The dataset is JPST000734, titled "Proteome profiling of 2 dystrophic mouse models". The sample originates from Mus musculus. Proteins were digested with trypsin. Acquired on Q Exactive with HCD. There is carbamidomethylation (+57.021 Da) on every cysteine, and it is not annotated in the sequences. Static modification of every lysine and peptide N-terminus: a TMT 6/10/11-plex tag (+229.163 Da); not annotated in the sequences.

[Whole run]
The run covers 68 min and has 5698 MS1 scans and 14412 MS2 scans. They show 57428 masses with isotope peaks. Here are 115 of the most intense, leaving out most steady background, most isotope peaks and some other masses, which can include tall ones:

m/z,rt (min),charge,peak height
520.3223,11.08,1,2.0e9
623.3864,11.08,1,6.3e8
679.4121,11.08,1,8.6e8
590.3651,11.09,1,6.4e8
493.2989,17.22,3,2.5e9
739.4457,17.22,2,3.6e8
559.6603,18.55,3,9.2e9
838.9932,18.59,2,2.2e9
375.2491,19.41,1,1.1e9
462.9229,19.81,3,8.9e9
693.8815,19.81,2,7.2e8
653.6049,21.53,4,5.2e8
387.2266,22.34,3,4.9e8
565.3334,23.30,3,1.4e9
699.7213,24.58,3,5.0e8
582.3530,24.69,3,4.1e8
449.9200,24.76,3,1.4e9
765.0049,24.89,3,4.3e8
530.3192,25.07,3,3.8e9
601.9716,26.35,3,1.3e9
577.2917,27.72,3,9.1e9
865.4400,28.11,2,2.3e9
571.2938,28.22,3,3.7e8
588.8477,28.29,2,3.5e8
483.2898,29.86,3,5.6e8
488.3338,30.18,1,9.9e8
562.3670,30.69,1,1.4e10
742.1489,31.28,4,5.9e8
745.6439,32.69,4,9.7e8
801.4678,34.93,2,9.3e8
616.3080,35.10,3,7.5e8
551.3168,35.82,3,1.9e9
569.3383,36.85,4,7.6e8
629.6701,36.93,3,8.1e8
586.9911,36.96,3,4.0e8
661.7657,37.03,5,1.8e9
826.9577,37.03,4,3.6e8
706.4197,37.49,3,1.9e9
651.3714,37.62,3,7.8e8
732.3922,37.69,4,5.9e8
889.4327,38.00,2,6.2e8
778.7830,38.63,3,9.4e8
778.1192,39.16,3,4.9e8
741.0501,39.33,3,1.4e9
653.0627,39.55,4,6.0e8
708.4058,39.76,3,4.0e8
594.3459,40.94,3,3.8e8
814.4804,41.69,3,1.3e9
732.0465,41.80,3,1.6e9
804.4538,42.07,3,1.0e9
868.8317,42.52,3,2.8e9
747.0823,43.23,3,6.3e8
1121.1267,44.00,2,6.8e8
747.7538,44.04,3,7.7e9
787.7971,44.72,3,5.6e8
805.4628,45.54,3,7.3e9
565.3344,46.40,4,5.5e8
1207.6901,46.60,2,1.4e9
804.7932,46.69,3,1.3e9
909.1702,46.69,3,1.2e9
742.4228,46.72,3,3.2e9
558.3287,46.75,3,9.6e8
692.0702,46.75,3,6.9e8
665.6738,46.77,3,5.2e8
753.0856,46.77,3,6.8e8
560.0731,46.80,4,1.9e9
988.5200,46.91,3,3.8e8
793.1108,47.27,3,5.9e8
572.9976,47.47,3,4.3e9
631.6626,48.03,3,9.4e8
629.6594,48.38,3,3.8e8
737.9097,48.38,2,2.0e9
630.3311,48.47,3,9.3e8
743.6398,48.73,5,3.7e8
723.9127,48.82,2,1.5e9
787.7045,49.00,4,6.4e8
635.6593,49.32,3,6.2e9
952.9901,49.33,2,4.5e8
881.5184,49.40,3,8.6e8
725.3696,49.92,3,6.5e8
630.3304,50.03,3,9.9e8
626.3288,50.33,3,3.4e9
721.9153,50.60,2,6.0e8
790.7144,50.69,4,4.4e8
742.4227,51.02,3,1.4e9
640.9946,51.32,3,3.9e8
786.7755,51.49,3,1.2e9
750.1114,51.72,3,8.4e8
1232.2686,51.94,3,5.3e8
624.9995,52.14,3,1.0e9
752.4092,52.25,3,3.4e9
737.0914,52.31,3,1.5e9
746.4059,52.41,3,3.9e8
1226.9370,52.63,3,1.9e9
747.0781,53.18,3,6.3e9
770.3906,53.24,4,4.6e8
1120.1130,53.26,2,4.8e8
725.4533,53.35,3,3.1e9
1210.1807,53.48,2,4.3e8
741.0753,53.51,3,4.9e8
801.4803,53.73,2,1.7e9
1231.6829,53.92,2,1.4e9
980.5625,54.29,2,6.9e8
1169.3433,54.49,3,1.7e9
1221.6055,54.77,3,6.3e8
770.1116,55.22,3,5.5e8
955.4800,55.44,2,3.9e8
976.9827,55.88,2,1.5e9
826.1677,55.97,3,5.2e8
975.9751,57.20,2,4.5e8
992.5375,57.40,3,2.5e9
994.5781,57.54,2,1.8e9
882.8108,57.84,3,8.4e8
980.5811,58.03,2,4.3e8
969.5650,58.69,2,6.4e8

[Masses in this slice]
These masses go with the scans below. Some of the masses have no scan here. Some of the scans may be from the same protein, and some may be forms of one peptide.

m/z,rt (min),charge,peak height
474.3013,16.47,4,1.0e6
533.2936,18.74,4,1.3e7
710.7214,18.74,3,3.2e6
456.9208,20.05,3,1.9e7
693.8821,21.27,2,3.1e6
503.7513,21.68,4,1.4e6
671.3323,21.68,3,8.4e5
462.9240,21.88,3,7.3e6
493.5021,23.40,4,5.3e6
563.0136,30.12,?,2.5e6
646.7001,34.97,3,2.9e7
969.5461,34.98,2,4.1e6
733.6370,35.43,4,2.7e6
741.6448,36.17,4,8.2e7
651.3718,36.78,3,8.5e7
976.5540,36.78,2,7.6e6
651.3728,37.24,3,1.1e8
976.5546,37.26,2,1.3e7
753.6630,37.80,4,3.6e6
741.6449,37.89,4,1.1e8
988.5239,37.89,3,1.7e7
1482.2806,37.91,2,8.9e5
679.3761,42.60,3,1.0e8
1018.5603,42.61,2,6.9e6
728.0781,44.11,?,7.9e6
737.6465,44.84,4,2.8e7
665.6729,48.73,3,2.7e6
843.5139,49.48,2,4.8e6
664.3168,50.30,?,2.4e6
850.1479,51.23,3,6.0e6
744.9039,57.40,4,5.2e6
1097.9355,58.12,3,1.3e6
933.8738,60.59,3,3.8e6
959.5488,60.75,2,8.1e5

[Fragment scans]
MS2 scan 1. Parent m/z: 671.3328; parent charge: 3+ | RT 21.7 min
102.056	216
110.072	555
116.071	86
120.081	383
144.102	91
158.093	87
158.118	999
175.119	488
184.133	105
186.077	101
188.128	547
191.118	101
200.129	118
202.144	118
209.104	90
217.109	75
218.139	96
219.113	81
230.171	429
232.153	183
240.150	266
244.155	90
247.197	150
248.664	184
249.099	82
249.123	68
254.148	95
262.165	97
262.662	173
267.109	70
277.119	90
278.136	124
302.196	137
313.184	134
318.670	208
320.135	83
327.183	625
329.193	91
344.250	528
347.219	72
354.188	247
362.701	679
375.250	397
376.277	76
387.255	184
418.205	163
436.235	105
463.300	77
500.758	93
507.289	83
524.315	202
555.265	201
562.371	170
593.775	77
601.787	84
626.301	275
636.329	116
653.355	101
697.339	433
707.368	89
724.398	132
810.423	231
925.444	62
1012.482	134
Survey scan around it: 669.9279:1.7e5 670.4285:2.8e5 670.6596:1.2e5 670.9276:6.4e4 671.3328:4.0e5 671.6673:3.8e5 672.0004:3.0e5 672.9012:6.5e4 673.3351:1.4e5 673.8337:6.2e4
Peptide call: R[Deamidated]HEAFESDLAAHQDR
Estimated confidence: 0.90
Source protein: Alpha-actinin-3 (Actn3, O88990)
Matched peaks:
102.056 → Imm-E
110.072 → Imm-H
120.081 → Imm-F
158.093 → y1-NH3+
175.119 → y1+
191.118 → AF-CO internal
209.104 → AH internal
219.113 → AF internal
230.171 → intact tag
249.099 → HE-H2O internal
249.123 → FE-CO internal
254.148 → b2-NH3++
262.662 → b2++
267.109 → HE internal
277.119 → FE internal
278.136 → y4++
318.670 → b3-NH3++
327.183 → b3++
354.188 → b4-NH3++
362.701 → b4++
387.255 → b1+
418.205 → y3+
436.235 → b5++
500.758 → b6++
507.289 → b2-NH3+
524.315 → b2+
555.265 → y4+
601.787 → b8++
626.301 → y5+
636.329 → b3-NH3+
653.355 → b3+
697.339 → y6+
707.368 → b4-NH3+
724.398 → b4+
810.423 → y7+
925.444 → y8+
1012.482 → y9+

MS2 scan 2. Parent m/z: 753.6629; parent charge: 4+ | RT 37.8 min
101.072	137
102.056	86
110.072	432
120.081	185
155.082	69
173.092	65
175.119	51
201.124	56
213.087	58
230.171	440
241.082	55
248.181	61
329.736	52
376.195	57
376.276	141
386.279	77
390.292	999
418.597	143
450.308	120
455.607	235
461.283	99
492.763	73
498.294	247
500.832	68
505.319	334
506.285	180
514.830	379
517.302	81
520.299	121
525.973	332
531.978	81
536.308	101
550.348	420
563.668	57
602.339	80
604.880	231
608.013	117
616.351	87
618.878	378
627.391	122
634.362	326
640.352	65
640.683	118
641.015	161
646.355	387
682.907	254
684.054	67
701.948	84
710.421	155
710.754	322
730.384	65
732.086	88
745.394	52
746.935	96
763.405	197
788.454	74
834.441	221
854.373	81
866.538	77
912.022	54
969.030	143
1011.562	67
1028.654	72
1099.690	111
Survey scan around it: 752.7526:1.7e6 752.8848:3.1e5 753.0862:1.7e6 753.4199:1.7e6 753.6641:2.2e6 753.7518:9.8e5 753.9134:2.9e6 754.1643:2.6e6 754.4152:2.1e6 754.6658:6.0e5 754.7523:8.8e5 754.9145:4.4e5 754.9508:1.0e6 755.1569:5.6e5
Peptide call: unidentified

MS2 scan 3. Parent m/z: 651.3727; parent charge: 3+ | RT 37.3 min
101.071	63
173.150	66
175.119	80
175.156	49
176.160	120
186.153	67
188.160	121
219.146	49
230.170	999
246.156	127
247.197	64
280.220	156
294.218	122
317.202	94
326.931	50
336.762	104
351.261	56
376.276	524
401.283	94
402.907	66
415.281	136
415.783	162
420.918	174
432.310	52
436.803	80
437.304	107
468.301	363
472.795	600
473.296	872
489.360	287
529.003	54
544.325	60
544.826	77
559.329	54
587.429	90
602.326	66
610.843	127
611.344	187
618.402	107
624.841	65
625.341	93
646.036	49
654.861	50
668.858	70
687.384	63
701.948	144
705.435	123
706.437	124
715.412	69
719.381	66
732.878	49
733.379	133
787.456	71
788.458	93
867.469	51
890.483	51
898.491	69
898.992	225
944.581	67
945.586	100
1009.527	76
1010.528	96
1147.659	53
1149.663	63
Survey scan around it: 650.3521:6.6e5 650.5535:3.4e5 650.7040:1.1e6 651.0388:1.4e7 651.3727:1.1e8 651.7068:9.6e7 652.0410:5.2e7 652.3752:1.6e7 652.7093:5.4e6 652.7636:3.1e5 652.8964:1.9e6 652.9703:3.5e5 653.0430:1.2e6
Peptide call: KLEDE[Methyl]CSELK
Estimated confidence: 0.85
Source protein: Myosin-4 (Myh4, Q5SX39) (or a close relative)
Matched peaks:
230.170 → intact tag
294.218 → b1++
376.276 → y1+
415.281 → b3++
472.795 → b4++
489.360 → y2+
544.325 → b5++
544.826 → b5++ 13C
587.429 → b1+
618.402 → y3+
705.435 → y4+
944.581 → b4+

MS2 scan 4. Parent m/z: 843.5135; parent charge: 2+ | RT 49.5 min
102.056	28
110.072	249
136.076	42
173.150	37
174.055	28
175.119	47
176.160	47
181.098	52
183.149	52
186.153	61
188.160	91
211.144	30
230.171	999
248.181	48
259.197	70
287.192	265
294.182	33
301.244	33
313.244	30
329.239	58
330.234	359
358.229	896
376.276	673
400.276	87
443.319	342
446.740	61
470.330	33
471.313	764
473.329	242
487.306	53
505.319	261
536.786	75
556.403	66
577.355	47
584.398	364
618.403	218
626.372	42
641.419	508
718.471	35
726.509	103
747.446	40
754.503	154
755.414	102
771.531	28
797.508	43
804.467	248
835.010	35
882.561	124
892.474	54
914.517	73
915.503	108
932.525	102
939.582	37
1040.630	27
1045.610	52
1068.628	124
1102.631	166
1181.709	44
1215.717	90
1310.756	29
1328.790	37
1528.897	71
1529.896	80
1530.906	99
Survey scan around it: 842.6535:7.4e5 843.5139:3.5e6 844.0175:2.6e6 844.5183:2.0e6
Peptide call: GAILGIQGEIQ[Deamidated]K
Estimated confidence: 0.99
Source protein: Alpha-actinin-3 (Actn3, O88990)
Matched peaks:
102.056 → Imm-E
230.171 → intact tag
259.197 → a1+
287.192 → b1+
330.234 → a2+
358.229 → b2+
376.276 → y1+
443.319 → a3+
471.313 → b3+
487.306 → y2-H2O+
505.319 → y2+
556.403 → a4+
584.398 → b4+
618.403 → y3+
641.419 → b5+
726.509 → a6+
747.446 → y4+
754.503 → b6+
804.467 → y5+
882.561 → b7+
914.517 → y6-H2O+
915.503 → y6-NH3+
932.525 → y6+
939.582 → b8+
1040.630 → a9+
1045.610 → y7+
1068.628 → b9+
1102.631 → y8+
1181.709 → b10+
1215.717 → y9+
1310.756 → b11+
1328.790 → y10+

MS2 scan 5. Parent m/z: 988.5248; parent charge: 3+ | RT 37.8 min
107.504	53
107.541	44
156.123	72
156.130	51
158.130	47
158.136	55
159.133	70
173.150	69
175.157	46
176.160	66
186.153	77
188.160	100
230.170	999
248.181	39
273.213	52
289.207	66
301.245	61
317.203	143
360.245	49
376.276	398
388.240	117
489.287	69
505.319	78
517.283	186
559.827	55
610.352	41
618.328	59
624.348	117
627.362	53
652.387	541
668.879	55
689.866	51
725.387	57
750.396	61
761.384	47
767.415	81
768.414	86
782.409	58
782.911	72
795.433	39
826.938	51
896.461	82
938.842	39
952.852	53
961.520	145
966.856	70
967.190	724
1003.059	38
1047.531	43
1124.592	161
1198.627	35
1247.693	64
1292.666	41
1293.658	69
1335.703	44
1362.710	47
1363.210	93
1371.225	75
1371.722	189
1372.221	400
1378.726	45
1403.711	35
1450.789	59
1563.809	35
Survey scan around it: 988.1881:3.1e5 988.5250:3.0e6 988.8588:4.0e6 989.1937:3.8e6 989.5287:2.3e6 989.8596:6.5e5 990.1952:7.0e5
Peptide call: SAETE[Methyl]KEMANM[Oxidation]KEDFEK
Estimated confidence: 0.90
Source protein: Myosin-4 (Myh4, Q5SX39)
Matched peaks:
230.170 → intact tag
289.207 → a1+
317.203 → b1+
360.245 → a2+
376.276 → y1+
388.240 → b2+
489.287 → a3+
505.319 → y2+
517.283 → b3+
559.827 → b6++
618.328 → b4+
624.348 → b7++
627.362 → y6++
652.387 → y3+
689.866 → b8++
725.387 → b9++
761.384 → b5+
767.415 → y4+
782.409 → b10++
782.911 → b10++ 13C
896.461 → y5+
967.190 → p-CH4SO+++
1247.693 → b7+
1378.726 → b8+
1450.789 → y8-CH4SO+
1563.809 → b10+

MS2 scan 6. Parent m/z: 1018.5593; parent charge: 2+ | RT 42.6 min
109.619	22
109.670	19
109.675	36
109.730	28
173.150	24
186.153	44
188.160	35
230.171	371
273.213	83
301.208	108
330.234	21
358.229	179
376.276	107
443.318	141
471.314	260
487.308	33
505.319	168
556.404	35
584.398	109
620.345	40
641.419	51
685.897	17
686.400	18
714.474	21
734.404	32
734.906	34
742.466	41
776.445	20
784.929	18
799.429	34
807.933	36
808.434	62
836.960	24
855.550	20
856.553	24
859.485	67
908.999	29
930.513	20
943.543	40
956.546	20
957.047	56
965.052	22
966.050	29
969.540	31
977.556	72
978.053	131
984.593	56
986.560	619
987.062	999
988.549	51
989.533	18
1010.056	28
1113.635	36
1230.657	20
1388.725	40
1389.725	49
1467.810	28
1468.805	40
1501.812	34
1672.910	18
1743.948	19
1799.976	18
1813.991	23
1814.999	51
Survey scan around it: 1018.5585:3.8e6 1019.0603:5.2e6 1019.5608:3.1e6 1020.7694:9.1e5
Peptide call: AGLLGTLEEM[Oxidation]RDEK
Estimated confidence: 0.99
Source protein: Myosin-4 (Myh4, Q5SX39)
Matched peaks:
230.171 → intact tag
273.213 → a1+
301.208 → b1+
330.234 → a2+
358.229 → b2+
376.276 → y1+
443.318 → a3+
471.314 → b3+
487.308 → y2-H2O+
505.319 → y2+
556.404 → a4+
584.398 → b4+
620.345 → y3+
641.419 → b5+
714.474 → a6+
742.466 → b6+
776.445 → y4+
855.550 → b7+
859.485 → y5-CH4SO+
984.593 → b8+
986.560 → p-CH4SO++
987.062 → p-CH4SO++ 13C
1010.056 → p-NH3++
1113.635 → b9+
1230.657 → y8-CH4SO+
1388.725 → y10-CH4SO+
1389.725 → y10-CH4SO+ 13C
1467.810 → b12-CH4SO+
1468.805 → b12-CH4SO+ 13C
1501.812 → y11-CH4SO+

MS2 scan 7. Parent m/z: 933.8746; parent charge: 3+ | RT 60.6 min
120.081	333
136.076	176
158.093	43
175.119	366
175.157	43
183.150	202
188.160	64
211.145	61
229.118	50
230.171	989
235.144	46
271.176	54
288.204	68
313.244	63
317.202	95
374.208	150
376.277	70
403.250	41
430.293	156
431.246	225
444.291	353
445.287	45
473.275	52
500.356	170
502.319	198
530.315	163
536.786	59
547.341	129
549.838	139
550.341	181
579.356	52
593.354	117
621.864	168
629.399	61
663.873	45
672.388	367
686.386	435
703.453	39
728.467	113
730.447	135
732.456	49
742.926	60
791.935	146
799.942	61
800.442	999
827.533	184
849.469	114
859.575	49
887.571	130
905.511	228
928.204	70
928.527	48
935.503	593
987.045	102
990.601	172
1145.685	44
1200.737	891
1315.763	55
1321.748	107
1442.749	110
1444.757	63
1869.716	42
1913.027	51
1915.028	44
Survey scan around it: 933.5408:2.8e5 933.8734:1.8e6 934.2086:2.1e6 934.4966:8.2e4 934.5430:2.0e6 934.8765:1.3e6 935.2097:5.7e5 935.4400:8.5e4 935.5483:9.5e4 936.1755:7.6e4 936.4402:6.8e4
Peptide call: SNVKPNSGELDPLYVVEVLLR
Estimated confidence: 0.99
Source protein: Exosome RNA helicase MTR4 (Mtrex, Q9CZU3)
Matched peaks:
136.076 → Imm-Y
158.093 → y1-NH3+
175.119 → y1+
183.150 → PL-CO internal
211.145 → PL internal
229.118 → LD internal
230.171 → intact tag
271.176 → y2-NH3+
288.204 → y2+
317.202 → b1+
374.208 → PLY internal
403.250 → a2+
431.246 → b2+
444.291 → b4++
473.275 → PLYV internal
500.356 → y4+
502.319 → a3+
530.315 → b3+
549.838 → b6++
550.341 → b6++ 13C
593.354 → b7++
621.864 → b8++
629.399 → y5+
686.386 → b9++
728.467 → y6+
742.926 → b10++
791.935 → b11-NH3++
800.442 → b11++
827.533 → y7+
859.575 → a4+
887.571 → b4+
905.511 → b13++
928.204 → p-NH3+++
987.045 → b14++
990.601 → y8+
1200.737 → y10+
1315.763 → y11+
1913.027 → y17+

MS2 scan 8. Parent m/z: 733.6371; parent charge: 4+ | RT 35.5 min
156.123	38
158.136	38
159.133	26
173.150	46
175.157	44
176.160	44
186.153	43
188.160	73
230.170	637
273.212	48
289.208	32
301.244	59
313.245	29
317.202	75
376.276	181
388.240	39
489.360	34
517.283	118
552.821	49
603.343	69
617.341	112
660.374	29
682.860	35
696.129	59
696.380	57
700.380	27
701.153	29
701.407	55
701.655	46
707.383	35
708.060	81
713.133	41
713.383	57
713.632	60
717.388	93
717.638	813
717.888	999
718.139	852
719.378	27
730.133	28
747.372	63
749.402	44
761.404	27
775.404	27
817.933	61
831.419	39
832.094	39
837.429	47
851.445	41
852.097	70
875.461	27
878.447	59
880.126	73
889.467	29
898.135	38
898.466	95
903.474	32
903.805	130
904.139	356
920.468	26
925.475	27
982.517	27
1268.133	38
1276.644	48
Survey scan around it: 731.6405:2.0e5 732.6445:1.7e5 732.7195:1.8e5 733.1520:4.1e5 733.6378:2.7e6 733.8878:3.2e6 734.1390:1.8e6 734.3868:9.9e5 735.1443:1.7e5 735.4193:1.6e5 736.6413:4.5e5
Peptide call: SAETEKEMANM[Oxidation]KED[Dehydrated]FEK
Estimated confidence: 0.30
Close rivals: SAETEKEMANM[Oxidation]KEDFE[Dehydrated]K [0.05]
Too few site-determining ions to place the modification firmly.
Source protein: Myosin-4 (Myh4, Q5SX39), if the peptide is right
Matched peaks (top candidate):
230.170 → intact tag
289.208 → a1+
317.202 → b1+
376.276 → y1+
388.240 → b2+
517.283 → b3+
552.821 → b6++
617.341 → b7++
682.860 → b8++
717.638 → p-CH4SO++++
717.888 → p-CH4SO++++ 13C
718.139 → p-CH4SO++++ 13C2
719.378 → a5+
747.372 → b5+
749.402 → y4+
775.404 → b10++
878.447 → y5+

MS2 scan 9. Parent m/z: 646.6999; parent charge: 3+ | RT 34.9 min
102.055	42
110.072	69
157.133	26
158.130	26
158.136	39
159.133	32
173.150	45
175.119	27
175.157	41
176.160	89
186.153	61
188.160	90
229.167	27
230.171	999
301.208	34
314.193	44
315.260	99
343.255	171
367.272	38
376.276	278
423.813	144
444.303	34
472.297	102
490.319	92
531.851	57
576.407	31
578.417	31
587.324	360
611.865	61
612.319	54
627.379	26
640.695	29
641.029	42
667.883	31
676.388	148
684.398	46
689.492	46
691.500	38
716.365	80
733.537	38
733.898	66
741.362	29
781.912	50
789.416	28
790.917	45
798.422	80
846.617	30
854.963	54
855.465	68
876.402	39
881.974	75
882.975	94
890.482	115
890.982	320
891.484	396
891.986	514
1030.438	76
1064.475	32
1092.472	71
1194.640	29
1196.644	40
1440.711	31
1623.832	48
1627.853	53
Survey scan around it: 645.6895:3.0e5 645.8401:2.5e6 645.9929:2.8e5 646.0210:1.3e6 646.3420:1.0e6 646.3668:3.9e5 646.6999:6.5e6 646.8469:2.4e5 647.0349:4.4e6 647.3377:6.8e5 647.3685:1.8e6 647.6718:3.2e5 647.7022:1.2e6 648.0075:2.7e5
Peptide call: LEDECSELKK
Estimated confidence: 0.99
Source protein: Myosin-4 (Myh4, Q5SX39) (or a close relative)
Matched peaks:
102.055 → Imm-E
230.171 → intact tag
315.260 → a1+
343.255 → b1+
367.272 → y2++
376.276 → y1+
423.813 → y3++
444.303 → a2+
472.297 → b2+
531.851 → y5++
587.324 → b3+
611.865 → y6++
640.695 → p-H2O+++
641.029 → p-NH3+++
676.388 → y7++
716.365 → b4+
733.537 → y2+
733.898 → y8++
781.912 → b9++
789.416 → y9-H2O++
798.422 → y9++
846.617 → y3+
876.402 → b5+
1064.475 → a7+
1092.472 → b7+

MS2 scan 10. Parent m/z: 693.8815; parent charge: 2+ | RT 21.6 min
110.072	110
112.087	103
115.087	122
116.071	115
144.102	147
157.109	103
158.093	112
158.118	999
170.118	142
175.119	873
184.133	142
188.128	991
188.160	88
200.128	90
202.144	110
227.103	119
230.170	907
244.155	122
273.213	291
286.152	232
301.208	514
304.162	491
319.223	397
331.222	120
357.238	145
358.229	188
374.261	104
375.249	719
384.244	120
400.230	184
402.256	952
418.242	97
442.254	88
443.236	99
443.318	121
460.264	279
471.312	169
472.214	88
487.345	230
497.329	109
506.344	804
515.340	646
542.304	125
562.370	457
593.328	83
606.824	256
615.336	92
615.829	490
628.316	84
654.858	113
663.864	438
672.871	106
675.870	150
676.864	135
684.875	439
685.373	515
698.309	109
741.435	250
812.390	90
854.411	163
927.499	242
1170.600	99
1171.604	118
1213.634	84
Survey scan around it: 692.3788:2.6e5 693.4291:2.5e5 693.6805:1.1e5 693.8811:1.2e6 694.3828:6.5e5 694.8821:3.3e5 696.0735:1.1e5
Peptide call: ATLPEADRER
Estimated confidence: 0.99
Source protein: Alpha-actinin-3 (Actn3, O88990)
Matched peaks:
112.087 → Imm-R-NH3
157.109 → y1-H2O+
158.093 → y1-NH3+
175.119 → y1+
227.103 → PE internal
230.170 → intact tag
273.213 → a1+
286.152 → y2-H2O+
301.208 → b1+
304.162 → y2+
374.261 → a2+
384.244 → b2-H2O+
402.256 → b2+
442.254 → y3-H2O+
443.236 → y3-NH3+
460.264 → y3+
472.214 → EADR internal
487.345 → a3+
497.329 → b3-H2O+
515.340 → b3+
542.304 → b8++
606.824 → b9++
628.316 → y5-H2O+
684.875 → p-H2O++
685.373 → p-NH3++
698.309 → PEADRE internal
741.435 → b5+
854.411 → y7-H2O+
927.499 → b7+

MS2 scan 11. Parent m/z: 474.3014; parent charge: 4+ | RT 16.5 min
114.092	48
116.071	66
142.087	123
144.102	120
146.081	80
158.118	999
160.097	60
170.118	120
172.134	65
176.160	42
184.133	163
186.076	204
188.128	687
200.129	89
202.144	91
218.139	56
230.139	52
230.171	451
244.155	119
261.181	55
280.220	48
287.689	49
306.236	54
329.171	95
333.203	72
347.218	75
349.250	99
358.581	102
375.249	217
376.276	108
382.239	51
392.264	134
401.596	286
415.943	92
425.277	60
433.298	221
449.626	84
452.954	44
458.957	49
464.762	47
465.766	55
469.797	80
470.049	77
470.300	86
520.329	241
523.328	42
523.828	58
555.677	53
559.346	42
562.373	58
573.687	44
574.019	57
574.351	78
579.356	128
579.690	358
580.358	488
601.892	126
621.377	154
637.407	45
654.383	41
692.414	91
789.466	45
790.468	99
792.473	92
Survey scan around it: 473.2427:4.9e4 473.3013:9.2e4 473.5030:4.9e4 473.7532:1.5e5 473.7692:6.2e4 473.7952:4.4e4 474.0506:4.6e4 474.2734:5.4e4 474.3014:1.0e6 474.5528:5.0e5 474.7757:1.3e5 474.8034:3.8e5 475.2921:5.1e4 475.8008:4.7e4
Peptide call: KKEEATSGK
Estimated confidence: 0.99
Source protein: Myosin-4 (Myh4, Q5SX39) (or a close relative)
Matched peaks:
230.171 → intact tag
358.581 → b3+++
376.276 → y1+
401.596 → b4+++
425.277 → b5+++
433.298 → y2+
458.957 → b6+++
469.797 → p-H2O++++
470.049 → p-H2O++++ 13C
470.300 → p-H2O++++ 13C2
520.329 → y3+
601.892 → b4++
621.377 → y4+
637.407 → b5++
654.383 → y8++
692.414 → y5+

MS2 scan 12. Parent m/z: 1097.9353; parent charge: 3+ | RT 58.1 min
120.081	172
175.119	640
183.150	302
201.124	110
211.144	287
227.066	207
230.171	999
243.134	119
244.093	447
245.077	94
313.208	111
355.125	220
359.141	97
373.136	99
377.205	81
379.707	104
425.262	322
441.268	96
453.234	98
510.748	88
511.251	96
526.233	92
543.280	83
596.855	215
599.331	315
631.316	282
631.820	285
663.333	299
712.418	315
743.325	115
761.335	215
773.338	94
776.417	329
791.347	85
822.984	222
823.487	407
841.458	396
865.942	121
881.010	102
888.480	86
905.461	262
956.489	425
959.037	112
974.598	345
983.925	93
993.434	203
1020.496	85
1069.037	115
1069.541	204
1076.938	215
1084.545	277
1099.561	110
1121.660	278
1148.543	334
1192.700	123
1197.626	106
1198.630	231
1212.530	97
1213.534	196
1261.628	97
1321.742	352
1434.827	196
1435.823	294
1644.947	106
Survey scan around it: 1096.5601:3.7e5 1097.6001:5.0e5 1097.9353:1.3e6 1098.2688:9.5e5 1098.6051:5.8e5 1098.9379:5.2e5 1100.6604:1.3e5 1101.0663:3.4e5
Peptide call: M[Oxidation]QGTLEDQIISANPLLEAFGNAKTVR with an M+1 precursor
Estimated confidence: 0.99
Source protein: Myosin-4 (Myh4, Q5SX39) (or a close relative)
Matched peaks:
120.081 → Imm-F
175.119 → y1+
230.171 → intact tag
355.125 → EDQ-H2O internal
373.136 → EDQ internal
377.205 → b1+
441.268 → b2-CH4SO+
596.855 → y9++
599.331 → b4-CH4SO+
663.333 → b4+
712.418 → b5-CH4SO+
776.417 → b5+
822.984 → y13++
823.487 → y13++ 13C
841.458 → b6-CH4SO+
905.461 → b6+
956.489 → b7-CH4SO+
959.037 → y16++
974.598 → y7+
1020.496 → b7+
1084.545 → b8-CH4SO+
1121.660 → y8+
1148.543 → b8+
1192.700 → y9+
1197.626 → b9-CH4SO+
1198.630 → b9-CH4SO+ 13C
1261.628 → b9+
1321.742 → y10+
1434.827 → y11+
1435.823 → y11+ 13C
1644.947 → y13+

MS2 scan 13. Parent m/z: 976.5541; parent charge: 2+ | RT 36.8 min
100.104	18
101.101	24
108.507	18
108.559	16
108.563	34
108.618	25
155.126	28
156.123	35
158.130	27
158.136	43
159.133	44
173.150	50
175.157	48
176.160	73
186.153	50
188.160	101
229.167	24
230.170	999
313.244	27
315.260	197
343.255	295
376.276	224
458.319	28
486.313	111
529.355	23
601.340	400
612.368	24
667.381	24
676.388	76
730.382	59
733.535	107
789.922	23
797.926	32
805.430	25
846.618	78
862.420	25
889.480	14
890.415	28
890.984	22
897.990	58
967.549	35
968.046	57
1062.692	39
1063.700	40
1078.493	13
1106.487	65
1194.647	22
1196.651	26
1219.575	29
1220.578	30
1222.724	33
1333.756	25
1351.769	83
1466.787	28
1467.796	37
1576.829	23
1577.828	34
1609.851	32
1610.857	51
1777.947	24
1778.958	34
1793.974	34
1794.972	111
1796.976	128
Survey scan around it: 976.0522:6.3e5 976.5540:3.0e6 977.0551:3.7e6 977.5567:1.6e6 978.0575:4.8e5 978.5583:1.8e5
Compared with scan 9, this peptide measures about 14.02 Da heavier. Shared peaks include that scan's b1+, y1+, y2+, y3+ and y7++. Moved by the same mass: that scan's b2+ to 486.313, b3+ to 601.340, b4+ to 730.382, b5+ to 890.415, b7+ to 1106.487.
Peptide call: LE[Methyl]DECSELKK
Estimated confidence: 0.90
Source protein: Myosin-4 (Myh4, Q5SX39) (or a close relative)
Matched peaks:
230.170 → intact tag
315.260 → a1+
343.255 → b1+
376.276 → y1+
458.319 → a2+
486.313 → b2+
601.340 → b3+
667.381 → y7-H2O++
676.388 → y7++
730.382 → b4+
733.535 → y2+
805.430 → y9++
846.618 → y3+
862.420 → a5+
890.415 → b5+
967.549 → p-H2O++
968.046 → p-NH3++
1062.692 → y5+
1063.700 → y5+ 13C
1078.493 → a7+
1106.487 → b7+
1219.575 → b8+
1220.578 → b8+ 13C
1222.724 → y6+
1333.756 → y7-H2O+
1351.769 → y7+
1466.787 → y8+
1467.796 → y8+ 13C
1576.829 → b9+
1577.828 → b9+ 13C
1609.851 → y9+
1610.857 → y9+ 13C

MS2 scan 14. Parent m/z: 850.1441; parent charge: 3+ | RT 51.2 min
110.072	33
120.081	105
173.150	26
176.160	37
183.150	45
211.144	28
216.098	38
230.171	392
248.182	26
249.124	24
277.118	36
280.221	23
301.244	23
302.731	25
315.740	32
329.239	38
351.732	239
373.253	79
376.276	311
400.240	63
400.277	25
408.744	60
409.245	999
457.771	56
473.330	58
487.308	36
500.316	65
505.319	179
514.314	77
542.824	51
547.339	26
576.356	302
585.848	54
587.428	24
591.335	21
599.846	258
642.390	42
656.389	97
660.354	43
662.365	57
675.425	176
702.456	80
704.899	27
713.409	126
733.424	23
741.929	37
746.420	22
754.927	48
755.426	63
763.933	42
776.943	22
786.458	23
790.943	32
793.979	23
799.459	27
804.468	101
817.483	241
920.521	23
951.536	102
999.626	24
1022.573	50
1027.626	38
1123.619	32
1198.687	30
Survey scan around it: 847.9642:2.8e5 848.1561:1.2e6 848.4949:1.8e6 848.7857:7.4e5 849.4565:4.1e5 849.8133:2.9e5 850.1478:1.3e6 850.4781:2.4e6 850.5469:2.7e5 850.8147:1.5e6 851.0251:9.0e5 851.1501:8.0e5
Peptide call: KDDPIGNLNTAFEVAEK
Estimated confidence: 0.99
Source protein: Alpha-actinin-3 (Actn3, O88990)
Matched peaks:
120.081 → Imm-F
183.150 → PI-CO internal
211.144 → PI internal
216.098 → NT internal
230.171 → intact tag
249.124 → FE-CO internal
277.118 → FE internal
351.732 → b2++
376.276 → y1+
400.240 → b3-H2O++
409.245 → b3++
457.771 → b4++
487.308 → y2-H2O+
505.319 → y2+
514.314 → b5++
542.824 → b6++
576.356 → y3+
587.428 → b1+
591.335 → b7-NH3++
599.846 → b7++
656.389 → b8++
675.425 → y4+
702.456 → b2+
704.899 → b9-NH3++
713.409 → b9++
754.927 → b10-H2O++
755.426 → b10-NH3++
763.933 → b10++
786.458 → y5-H2O+
790.943 → b11-NH3++
799.459 → b11++
804.468 → y5+
817.483 → b3+
951.536 → y6+
999.626 → a5+
1022.573 → y7+
1027.626 → b5+
1123.619 → y8+
1198.687 → b7+

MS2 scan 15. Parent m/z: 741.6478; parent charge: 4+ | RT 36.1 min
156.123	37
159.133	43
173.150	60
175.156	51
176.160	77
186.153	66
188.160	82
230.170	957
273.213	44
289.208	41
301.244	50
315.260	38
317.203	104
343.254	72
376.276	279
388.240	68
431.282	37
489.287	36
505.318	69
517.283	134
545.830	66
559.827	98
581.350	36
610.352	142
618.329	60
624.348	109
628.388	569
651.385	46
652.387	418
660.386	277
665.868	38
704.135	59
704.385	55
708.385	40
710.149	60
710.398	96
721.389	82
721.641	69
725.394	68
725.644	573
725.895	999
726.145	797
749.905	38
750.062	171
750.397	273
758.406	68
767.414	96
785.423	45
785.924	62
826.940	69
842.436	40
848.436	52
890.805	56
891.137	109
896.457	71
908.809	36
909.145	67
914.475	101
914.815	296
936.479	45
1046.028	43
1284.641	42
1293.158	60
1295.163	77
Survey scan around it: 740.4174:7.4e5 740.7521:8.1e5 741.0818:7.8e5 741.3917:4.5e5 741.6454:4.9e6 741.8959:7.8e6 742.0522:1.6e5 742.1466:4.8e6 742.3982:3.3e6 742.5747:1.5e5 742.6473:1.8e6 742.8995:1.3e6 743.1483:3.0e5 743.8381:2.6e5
The same neutral mass as scan 5, at another charge, but 2 min earlier. A modification may sit on another residue here, which would move the fragments between the two sites. Recurring here: that scan's b4+, b6++, b7++, y1+, y2+, y3+, y4+ and y5+.
Peptide call: SAETE[Methyl]KEM[Oxidation]ANMKEDFEK
Estimated confidence: 0.75
Close rivals: SAETEKE[Methyl]M[Oxidation]ANMKEDFEK [0.05]; SAETE[Methyl]KEMANM[Oxidation]KEDFEK [0.05]
Too few site-determining ions to place the modification firmly.
Source protein: Myosin-4 (Myh4, Q5SX39)
Matched peaks (top candidate):
230.170 → intact tag
289.208 → a1+
317.203 → b1+
376.276 → y1+
388.240 → b2+
489.287 → a3+
505.318 → y2+
517.283 → b3+
559.827 → b6++
618.329 → b4+
624.348 → b7++
652.387 → y3+
725.644 → p-CH4SO++++
725.895 → p-CH4SO++++ 13C
726.145 → p-CH4SO++++ 13C2
749.905 → y8++
767.414 → y4+
785.423 → y9++
785.924 → y9++ 13C
896.457 → y5+

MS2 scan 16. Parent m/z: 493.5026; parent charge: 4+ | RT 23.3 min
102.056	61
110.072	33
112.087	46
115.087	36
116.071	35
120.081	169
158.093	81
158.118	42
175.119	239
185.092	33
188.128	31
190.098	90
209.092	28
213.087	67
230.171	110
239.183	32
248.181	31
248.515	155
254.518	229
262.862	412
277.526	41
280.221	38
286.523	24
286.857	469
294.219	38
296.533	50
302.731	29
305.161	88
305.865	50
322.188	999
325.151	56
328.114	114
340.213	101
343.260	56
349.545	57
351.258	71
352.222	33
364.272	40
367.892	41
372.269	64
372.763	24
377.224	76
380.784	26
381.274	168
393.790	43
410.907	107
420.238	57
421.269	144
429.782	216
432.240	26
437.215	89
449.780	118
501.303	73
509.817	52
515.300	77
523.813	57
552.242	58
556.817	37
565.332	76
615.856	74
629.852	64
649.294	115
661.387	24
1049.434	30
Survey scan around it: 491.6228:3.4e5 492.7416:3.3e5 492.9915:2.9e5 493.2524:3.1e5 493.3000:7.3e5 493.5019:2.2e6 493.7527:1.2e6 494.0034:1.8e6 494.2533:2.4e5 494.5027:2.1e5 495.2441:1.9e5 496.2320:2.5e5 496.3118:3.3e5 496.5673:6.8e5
Peptide call: KRN[Deamidated]GMM[Oxidation]EPDDFR
Estimated confidence: 0.95
Source protein: Alpha-actinin-3 (Actn3, O88990)
Matched peaks:
102.056 → Imm-E
112.087 → Imm-R-NH3
120.081 → Imm-F
158.093 → y1-NH3+
175.119 → y1+
185.092 → PD-CO internal
213.087 → PD internal
230.171 → intact tag
248.515 → b2+++
286.857 → b3+++
294.219 → b1++
305.161 → y2-NH3+
305.865 → b4+++
322.188 → y2+
325.151 → y5++
328.114 → PDD internal
349.545 → b5+++
372.269 → b2++
421.269 → b3-NH3++
429.782 → b3++
437.215 → y3+
449.780 → b4-NH3++
515.300 → b5-NH3++
523.813 → b5++
552.242 → y4+
649.294 → y5+
1049.434 → y9-CH4SO+

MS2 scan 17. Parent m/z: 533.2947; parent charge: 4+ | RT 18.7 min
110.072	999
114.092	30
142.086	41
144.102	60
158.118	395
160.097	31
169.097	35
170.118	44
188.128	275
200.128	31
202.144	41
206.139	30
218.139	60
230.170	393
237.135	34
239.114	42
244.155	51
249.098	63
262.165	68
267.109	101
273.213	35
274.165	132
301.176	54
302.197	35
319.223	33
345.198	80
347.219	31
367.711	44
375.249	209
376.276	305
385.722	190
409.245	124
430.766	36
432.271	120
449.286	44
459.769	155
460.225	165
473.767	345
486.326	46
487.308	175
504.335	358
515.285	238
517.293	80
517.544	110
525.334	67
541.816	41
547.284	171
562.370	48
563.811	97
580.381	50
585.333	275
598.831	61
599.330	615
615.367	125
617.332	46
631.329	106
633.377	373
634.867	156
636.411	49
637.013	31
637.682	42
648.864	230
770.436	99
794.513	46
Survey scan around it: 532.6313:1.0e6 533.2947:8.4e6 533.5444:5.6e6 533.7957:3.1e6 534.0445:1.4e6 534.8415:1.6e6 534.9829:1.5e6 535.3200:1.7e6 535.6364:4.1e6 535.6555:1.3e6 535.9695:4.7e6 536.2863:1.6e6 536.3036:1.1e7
Peptide call: DDKEM[Oxidation]PAVHEQK
Estimated confidence: 0.99
Source protein: Triadin (Trdn, E9Q9K5)
Matched peaks:
110.072 → Imm-H
169.097 → PA internal
230.170 → intact tag
237.135 → VH internal
239.114 → HE-CO internal
244.155 → y2-NH3++
249.098 → HE-H2O internal
267.109 → HE internal
345.198 → b1+
376.276 → y1+
385.722 → y4++
409.245 → b3++
460.225 → b2+
473.767 → b4++
486.326 → y2-H2O+
487.308 → y2-NH3+
504.335 → y2+
517.293 → p-CH4SO++++
517.544 → p-CH4SO++++ 13C
547.284 → b5++
615.367 → y3-H2O+
631.329 → b7++
633.377 → y3+
770.436 → y4+

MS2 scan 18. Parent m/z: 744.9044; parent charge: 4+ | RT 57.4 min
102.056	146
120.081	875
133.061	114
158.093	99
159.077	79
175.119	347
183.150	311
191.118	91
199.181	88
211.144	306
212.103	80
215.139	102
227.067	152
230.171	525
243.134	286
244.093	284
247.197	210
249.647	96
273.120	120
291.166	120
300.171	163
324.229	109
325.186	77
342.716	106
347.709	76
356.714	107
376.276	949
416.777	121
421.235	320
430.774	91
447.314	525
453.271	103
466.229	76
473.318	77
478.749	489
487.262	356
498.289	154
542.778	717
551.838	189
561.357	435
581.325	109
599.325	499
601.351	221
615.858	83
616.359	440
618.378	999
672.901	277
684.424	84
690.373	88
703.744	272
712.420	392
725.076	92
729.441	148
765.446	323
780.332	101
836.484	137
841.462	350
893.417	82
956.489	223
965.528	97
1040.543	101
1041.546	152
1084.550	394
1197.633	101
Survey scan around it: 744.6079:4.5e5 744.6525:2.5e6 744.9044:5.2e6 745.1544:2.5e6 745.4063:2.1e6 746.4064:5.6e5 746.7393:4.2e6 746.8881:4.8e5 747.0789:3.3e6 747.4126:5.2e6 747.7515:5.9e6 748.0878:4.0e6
Peptide call: M[Oxidation]QGTLEDQIIQANPLLEAFGNAK with an M+1 precursor
Estimated confidence: 0.85
Source protein: a variant or close relative of Myosin-4 (Myh4, Q5SX39)
Matched peaks:
102.056 → Imm-E
120.081 → Imm-F
230.171 → intact tag
324.229 → PLL internal
325.186 → NPL internal
376.276 → y1+
447.314 → y2+
453.271 → PLLE internal
498.289 → b3-CH4SO+
561.357 → y3+
601.351 → y4-NH3+
618.378 → y4+
712.420 → b5-CH4SO+
765.446 → y5+
836.484 → y6+
841.462 → b6-CH4SO+
956.489 → b7-CH4SO+
965.528 → y7+
1084.550 → b8-CH4SO+
1197.633 → b9-CH4SO+

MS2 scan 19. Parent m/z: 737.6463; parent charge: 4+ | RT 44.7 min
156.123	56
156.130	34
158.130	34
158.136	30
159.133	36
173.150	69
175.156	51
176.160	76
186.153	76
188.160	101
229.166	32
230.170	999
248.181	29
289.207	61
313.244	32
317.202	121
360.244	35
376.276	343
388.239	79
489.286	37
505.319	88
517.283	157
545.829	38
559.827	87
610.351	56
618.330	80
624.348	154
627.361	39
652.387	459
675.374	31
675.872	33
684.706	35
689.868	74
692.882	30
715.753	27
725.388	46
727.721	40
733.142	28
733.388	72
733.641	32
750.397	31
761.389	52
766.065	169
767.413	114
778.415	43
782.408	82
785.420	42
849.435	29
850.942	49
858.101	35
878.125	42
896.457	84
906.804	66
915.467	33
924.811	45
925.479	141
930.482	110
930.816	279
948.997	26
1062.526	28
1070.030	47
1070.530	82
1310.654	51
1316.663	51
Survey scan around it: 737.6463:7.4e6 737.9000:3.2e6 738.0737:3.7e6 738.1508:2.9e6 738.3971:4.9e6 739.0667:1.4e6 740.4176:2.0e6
Against scan 5, the neutral mass is about 16.00 Da lighter. Recurring here: scan 5's b9++, b10++, y1+, y2+, y3+, y4+, y5+ and y6++.
Peptide call: SAETE[Methyl]KEMANMKEDFEK
Estimated confidence: 0.90
Source protein: Myosin-4 (Myh4, Q5SX39)
Matched peaks:
230.170 → intact tag
289.207 → a1+
317.202 → b1+
360.244 → a2+
376.276 → y1+
388.239 → b2+
489.286 → a3+
505.319 → y2+
517.283 → b3+
559.827 → b6++
618.330 → b4+
624.348 → b7++
627.361 → y6++
652.387 → y3+
684.706 → b12+++
689.868 → b8++
692.882 → y7++
725.388 → b9++
727.721 → b13+++
733.142 → p-H2O++++
733.388 → p-NH3++++
733.641 → p-NH3++++ 13C
761.389 → b5+
766.065 → b14+++
767.413 → y4+
782.408 → b10++
785.420 → y9++
850.942 → y10++
858.101 → b16+++
896.457 → y5+
915.467 → y11++

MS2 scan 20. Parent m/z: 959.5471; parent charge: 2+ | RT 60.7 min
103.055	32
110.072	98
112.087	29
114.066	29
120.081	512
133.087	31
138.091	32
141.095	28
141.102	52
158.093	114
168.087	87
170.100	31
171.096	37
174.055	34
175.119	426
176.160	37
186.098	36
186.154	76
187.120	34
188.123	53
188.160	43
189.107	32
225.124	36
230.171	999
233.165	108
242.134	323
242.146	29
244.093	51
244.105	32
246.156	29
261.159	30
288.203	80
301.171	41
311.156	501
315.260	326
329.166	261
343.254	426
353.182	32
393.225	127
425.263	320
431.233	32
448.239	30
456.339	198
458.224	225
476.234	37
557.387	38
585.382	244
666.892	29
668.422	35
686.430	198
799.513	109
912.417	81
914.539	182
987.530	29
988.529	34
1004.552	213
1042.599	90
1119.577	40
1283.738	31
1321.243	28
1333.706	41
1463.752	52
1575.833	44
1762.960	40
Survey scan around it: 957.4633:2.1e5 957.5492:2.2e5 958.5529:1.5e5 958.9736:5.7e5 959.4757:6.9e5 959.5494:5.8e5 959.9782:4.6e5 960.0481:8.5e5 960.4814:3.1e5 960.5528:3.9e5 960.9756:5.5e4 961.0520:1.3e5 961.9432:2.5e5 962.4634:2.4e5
Peptide call: LLETIDQLQLEFAR
Estimated confidence: 0.99
Source protein: Alpha-actinin-3 (Actn3, O88990)
Matched peaks:
112.087 → Imm-R-NH3
120.081 → Imm-F
158.093 → y1-NH3+
175.119 → y1+
230.171 → intact tag
244.093 → DQ internal
246.156 → y2+
315.260 → a1+
343.254 → b1+
393.225 → y3+
456.339 → b2+
458.224 → TIDQ internal
557.387 → a3+
585.382 → b3+
668.422 → b4-H2O+
686.430 → b4+
799.513 → b5+
914.539 → b6+
987.530 → y8-NH3+
988.529 → y8-NH3+ 13C
1004.552 → y8+
1042.599 → b7+
1119.577 → y9+
1283.738 → b9+
1333.706 → y11+
1575.833 → y13+

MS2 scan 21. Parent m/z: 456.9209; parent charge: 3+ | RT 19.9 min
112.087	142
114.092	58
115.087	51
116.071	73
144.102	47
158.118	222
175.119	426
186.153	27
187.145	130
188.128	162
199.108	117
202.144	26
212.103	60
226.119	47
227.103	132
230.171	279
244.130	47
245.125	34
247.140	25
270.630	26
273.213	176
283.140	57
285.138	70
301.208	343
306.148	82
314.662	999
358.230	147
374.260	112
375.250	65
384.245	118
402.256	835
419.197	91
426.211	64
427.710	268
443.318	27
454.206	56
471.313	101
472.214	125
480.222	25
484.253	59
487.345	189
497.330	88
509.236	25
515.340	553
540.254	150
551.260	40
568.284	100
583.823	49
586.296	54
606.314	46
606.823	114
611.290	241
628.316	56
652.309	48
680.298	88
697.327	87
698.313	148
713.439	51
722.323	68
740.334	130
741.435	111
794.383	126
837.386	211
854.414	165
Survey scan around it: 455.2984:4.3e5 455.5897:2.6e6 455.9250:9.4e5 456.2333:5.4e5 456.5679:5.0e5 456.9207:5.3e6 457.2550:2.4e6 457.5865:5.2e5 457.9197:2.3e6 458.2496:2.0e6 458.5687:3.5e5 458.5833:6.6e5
Compared with scan 10, the neutral mass is about 18.01 Da lighter. The peaks in common include scan 10's b1+, b2+, b3+, b5+ and y1+.
Peptide call: ATLPEAD[Dehydrated]RER
Estimated confidence: 0.75
Close rivals: ATLPEADRE[Dehydrated]R [0.15]
Too few site-determining ions to place the modification firmly.
Source protein: Alpha-actinin-3 (Actn3, O88990)
Matched peaks (top candidate):
112.087 → Imm-R-NH3
175.119 → y1+
199.108 → PE-CO internal
227.103 → PE internal
230.171 → intact tag
270.630 → y4-NH3++
273.213 → a1+
301.208 → b1+
306.148 → y5-NH3++
314.662 → y5++
374.260 → a2+
384.245 → b2-H2O+
402.256 → b2+
419.197 → y7-NH3++
427.710 → y7++
454.206 → EAD[Dehydrated]R internal
484.253 → y8++
487.345 → a3+
497.330 → b3-H2O+
515.340 → b3+
540.254 → y4-NH3+
551.260 → PEAD[Dehydrated]R internal
611.290 → y5-NH3+
628.316 → y5+
680.298 → PEAD[Dehydrated]RE internal
713.439 → a5+
740.334 → y6-NH3+
741.435 → b5+
837.386 → y7-NH3+
854.414 → y7+

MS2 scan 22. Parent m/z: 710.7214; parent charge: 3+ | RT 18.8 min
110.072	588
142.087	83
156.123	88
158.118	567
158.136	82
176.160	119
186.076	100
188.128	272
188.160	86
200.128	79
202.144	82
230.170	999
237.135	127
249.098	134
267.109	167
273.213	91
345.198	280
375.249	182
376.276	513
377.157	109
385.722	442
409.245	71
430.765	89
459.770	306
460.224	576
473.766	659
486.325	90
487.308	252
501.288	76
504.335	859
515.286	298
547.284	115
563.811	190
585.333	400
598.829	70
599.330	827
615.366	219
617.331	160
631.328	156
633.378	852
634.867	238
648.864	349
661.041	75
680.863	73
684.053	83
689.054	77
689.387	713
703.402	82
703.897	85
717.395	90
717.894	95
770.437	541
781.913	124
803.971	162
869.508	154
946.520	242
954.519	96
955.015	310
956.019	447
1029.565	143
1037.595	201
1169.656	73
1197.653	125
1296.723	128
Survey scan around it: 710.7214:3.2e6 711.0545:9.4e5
The same neutral mass as scan 17, at another charge and at about the same time. Recurring here: scan 17's b4++, b5++, b7++, y1+, y2+, y3+, y4+ and y4++.
Peptide call: DDKEM[Oxidation]PAVHEQK
Estimated confidence: 0.99
Source protein: Triadin (Trdn, E9Q9K5)
Matched peaks:
110.072 → Imm-H
230.170 → intact tag
237.135 → VH internal
249.098 → HE-H2O internal
267.109 → HE internal
345.198 → b1+
376.276 → y1+
385.722 → y4++
409.245 → b3++
460.224 → b2+
473.766 → b4++
486.325 → y2-H2O+
487.308 → y2-NH3+
504.335 → y2+
547.284 → b5++
615.366 → y3-H2O+
631.328 → b7++
633.378 → y3+
680.863 → b8++
689.387 → p-CH4SO+++
770.437 → y4+
869.508 → y5+
946.520 → b4+
1029.565 → b5-CH4SO+
1037.595 → y7+
1197.653 → b7-CH4SO+
1296.723 → b8-CH4SO+

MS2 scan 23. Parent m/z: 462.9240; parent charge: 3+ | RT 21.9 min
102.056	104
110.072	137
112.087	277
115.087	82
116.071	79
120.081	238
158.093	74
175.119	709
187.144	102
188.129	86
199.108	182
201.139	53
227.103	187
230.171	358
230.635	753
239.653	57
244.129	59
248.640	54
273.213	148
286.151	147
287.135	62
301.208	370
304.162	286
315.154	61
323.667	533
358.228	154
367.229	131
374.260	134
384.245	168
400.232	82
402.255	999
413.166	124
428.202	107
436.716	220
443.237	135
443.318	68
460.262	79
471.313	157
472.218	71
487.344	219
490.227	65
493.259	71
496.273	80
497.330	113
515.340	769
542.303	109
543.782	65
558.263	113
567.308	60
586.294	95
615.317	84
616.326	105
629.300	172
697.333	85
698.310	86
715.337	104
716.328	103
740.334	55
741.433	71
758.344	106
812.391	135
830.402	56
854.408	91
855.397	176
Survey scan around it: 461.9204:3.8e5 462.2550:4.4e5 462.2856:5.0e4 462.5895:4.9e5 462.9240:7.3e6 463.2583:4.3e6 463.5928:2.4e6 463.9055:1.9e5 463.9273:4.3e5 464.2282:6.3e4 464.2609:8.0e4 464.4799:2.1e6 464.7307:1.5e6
Same neutral mass as scan 10, at another charge and at about the same time. Shared peaks include scan 10's b1+, b2+, b3+, b5+, b8++, y1+, y2+ and y3+.
Peptide call: ATLPEADRER
Estimated confidence: 0.99
Source protein: Alpha-actinin-3 (Actn3, O88990)
Matched peaks:
102.056 → Imm-E
112.087 → Imm-R-NH3
158.093 → y1-NH3+
175.119 → y1+
199.108 → PE-CO internal
227.103 → PE internal
230.171 → intact tag
230.635 → y3++
273.213 → a1+
286.151 → y2-H2O+
287.135 → y2-NH3+
301.208 → b1+
304.162 → y2+
315.154 → y5-NH3++
323.667 → y5++
374.260 → a2+
384.245 → b2-H2O+
402.255 → b2+
413.166 → PEAD internal
428.202 → y7-NH3++
436.716 → y7++
443.237 → y3-NH3+
460.262 → y3+
472.218 → EADR internal
487.344 → a3+
493.259 → y8++
497.330 → b3-H2O+
515.340 → b3+
542.303 → b8++
543.782 → y9++
558.263 → y4-NH3+
629.300 → y5-NH3+
698.310 → PEADRE internal
741.433 → b5+
758.344 → y6-NH3+
854.408 → y7-H2O+
855.397 → y7-NH3+

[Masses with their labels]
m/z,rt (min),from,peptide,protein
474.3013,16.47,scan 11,KKEEATSGK,Myh4 (or a close relative)
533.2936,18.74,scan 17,DDKEM[Oxidation]PAVHEQK,Trdn
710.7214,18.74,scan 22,DDKEM[Oxidation]PAVHEQK,Trdn
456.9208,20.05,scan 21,ATLPEAD[Dehydrated]RER (site uncertain),Actn3
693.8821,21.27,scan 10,ATLPEADRER,Actn3
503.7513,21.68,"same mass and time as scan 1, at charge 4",R[Deamidated]HEAFESDLAAHQDR,Actn3
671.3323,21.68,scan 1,R[Deamidated]HEAFESDLAAHQDR,Actn3
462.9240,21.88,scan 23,ATLPEADRER,Actn3
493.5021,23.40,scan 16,KRN[Deamidated]GMM[Oxidation]EPDDFR,Actn3
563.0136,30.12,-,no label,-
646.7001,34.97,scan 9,LEDECSELKK,Myh4 (or a close relative)
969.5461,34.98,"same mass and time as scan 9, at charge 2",LEDECSELKK,Myh4 (or a close relative)
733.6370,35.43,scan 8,SAETEKEMANM[Oxidation]KED[Dehydrated]FEK (only a guess),"Myh4, if the peptide is right"
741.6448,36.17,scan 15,SAETE[Methyl]KEM[Oxidation]ANMKEDFEK (site uncertain),Myh4
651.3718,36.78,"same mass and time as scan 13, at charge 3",LE[Methyl]DECSELKK,Myh4 (or a close relative)
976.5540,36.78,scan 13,LE[Methyl]DECSELKK,Myh4 (or a close relative)
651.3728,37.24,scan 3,KLEDE[Methyl]CSELK,Myh4 (or a close relative)
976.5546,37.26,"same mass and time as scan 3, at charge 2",KLEDE[Methyl]CSELK,Myh4 (or a close relative)
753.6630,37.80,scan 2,no label,-
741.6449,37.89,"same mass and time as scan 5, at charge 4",SAETE[Methyl]KEMANM[Oxidation]KEDFEK,Myh4
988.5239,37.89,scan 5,SAETE[Methyl]KEMANM[Oxidation]KEDFEK,Myh4
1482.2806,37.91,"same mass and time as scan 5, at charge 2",SAETE[Methyl]KEMANM[Oxidation]KEDFEK,Myh4
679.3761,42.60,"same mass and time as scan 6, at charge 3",AGLLGTLEEM[Oxidation]RDEK,Myh4
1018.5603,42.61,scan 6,AGLLGTLEEM[Oxidation]RDEK,Myh4
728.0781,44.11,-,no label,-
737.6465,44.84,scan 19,SAETE[Methyl]KEMANMKEDFEK,Myh4
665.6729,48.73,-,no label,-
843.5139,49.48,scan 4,GAILGIQGEIQ[Deamidated]K,Actn3
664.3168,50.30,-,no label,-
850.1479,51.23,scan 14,KDDPIGNLNTAFEVAEK,Actn3
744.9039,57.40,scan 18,M[Oxidation]QGTLEDQIIQANPLLEAFGNAK with an M+1 precursor,a variant or close relative of Myh4
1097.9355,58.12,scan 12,M[Oxidation]QGTLEDQIISANPLLEAFGNAKTVR with an M+1 precursor,Myh4 (or a close relative)
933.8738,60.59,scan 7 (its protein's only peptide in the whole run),SNVKPNSGELDPLYVVEVLLR,Mtrex (rests on one peptide)
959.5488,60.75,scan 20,LLETIDQLQLEFAR,Actn3

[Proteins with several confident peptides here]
- Scans 1, 4, 10, 14, 16, 20, 21 and 23: 6 peptides of Alpha-actinin-3 (Actn3, O88990). These scans cover residues 211-227, 449-463, 516-529, 569-590 and 774-785 of its 900 residues.
- Scans 3, 5, 6, 9, 11, 12, 13, 15, 18 and 19: 7 peptides of Myosin-4 (Myh4, Q5SX39) or of its close relatives. Scan 8 may belong here too.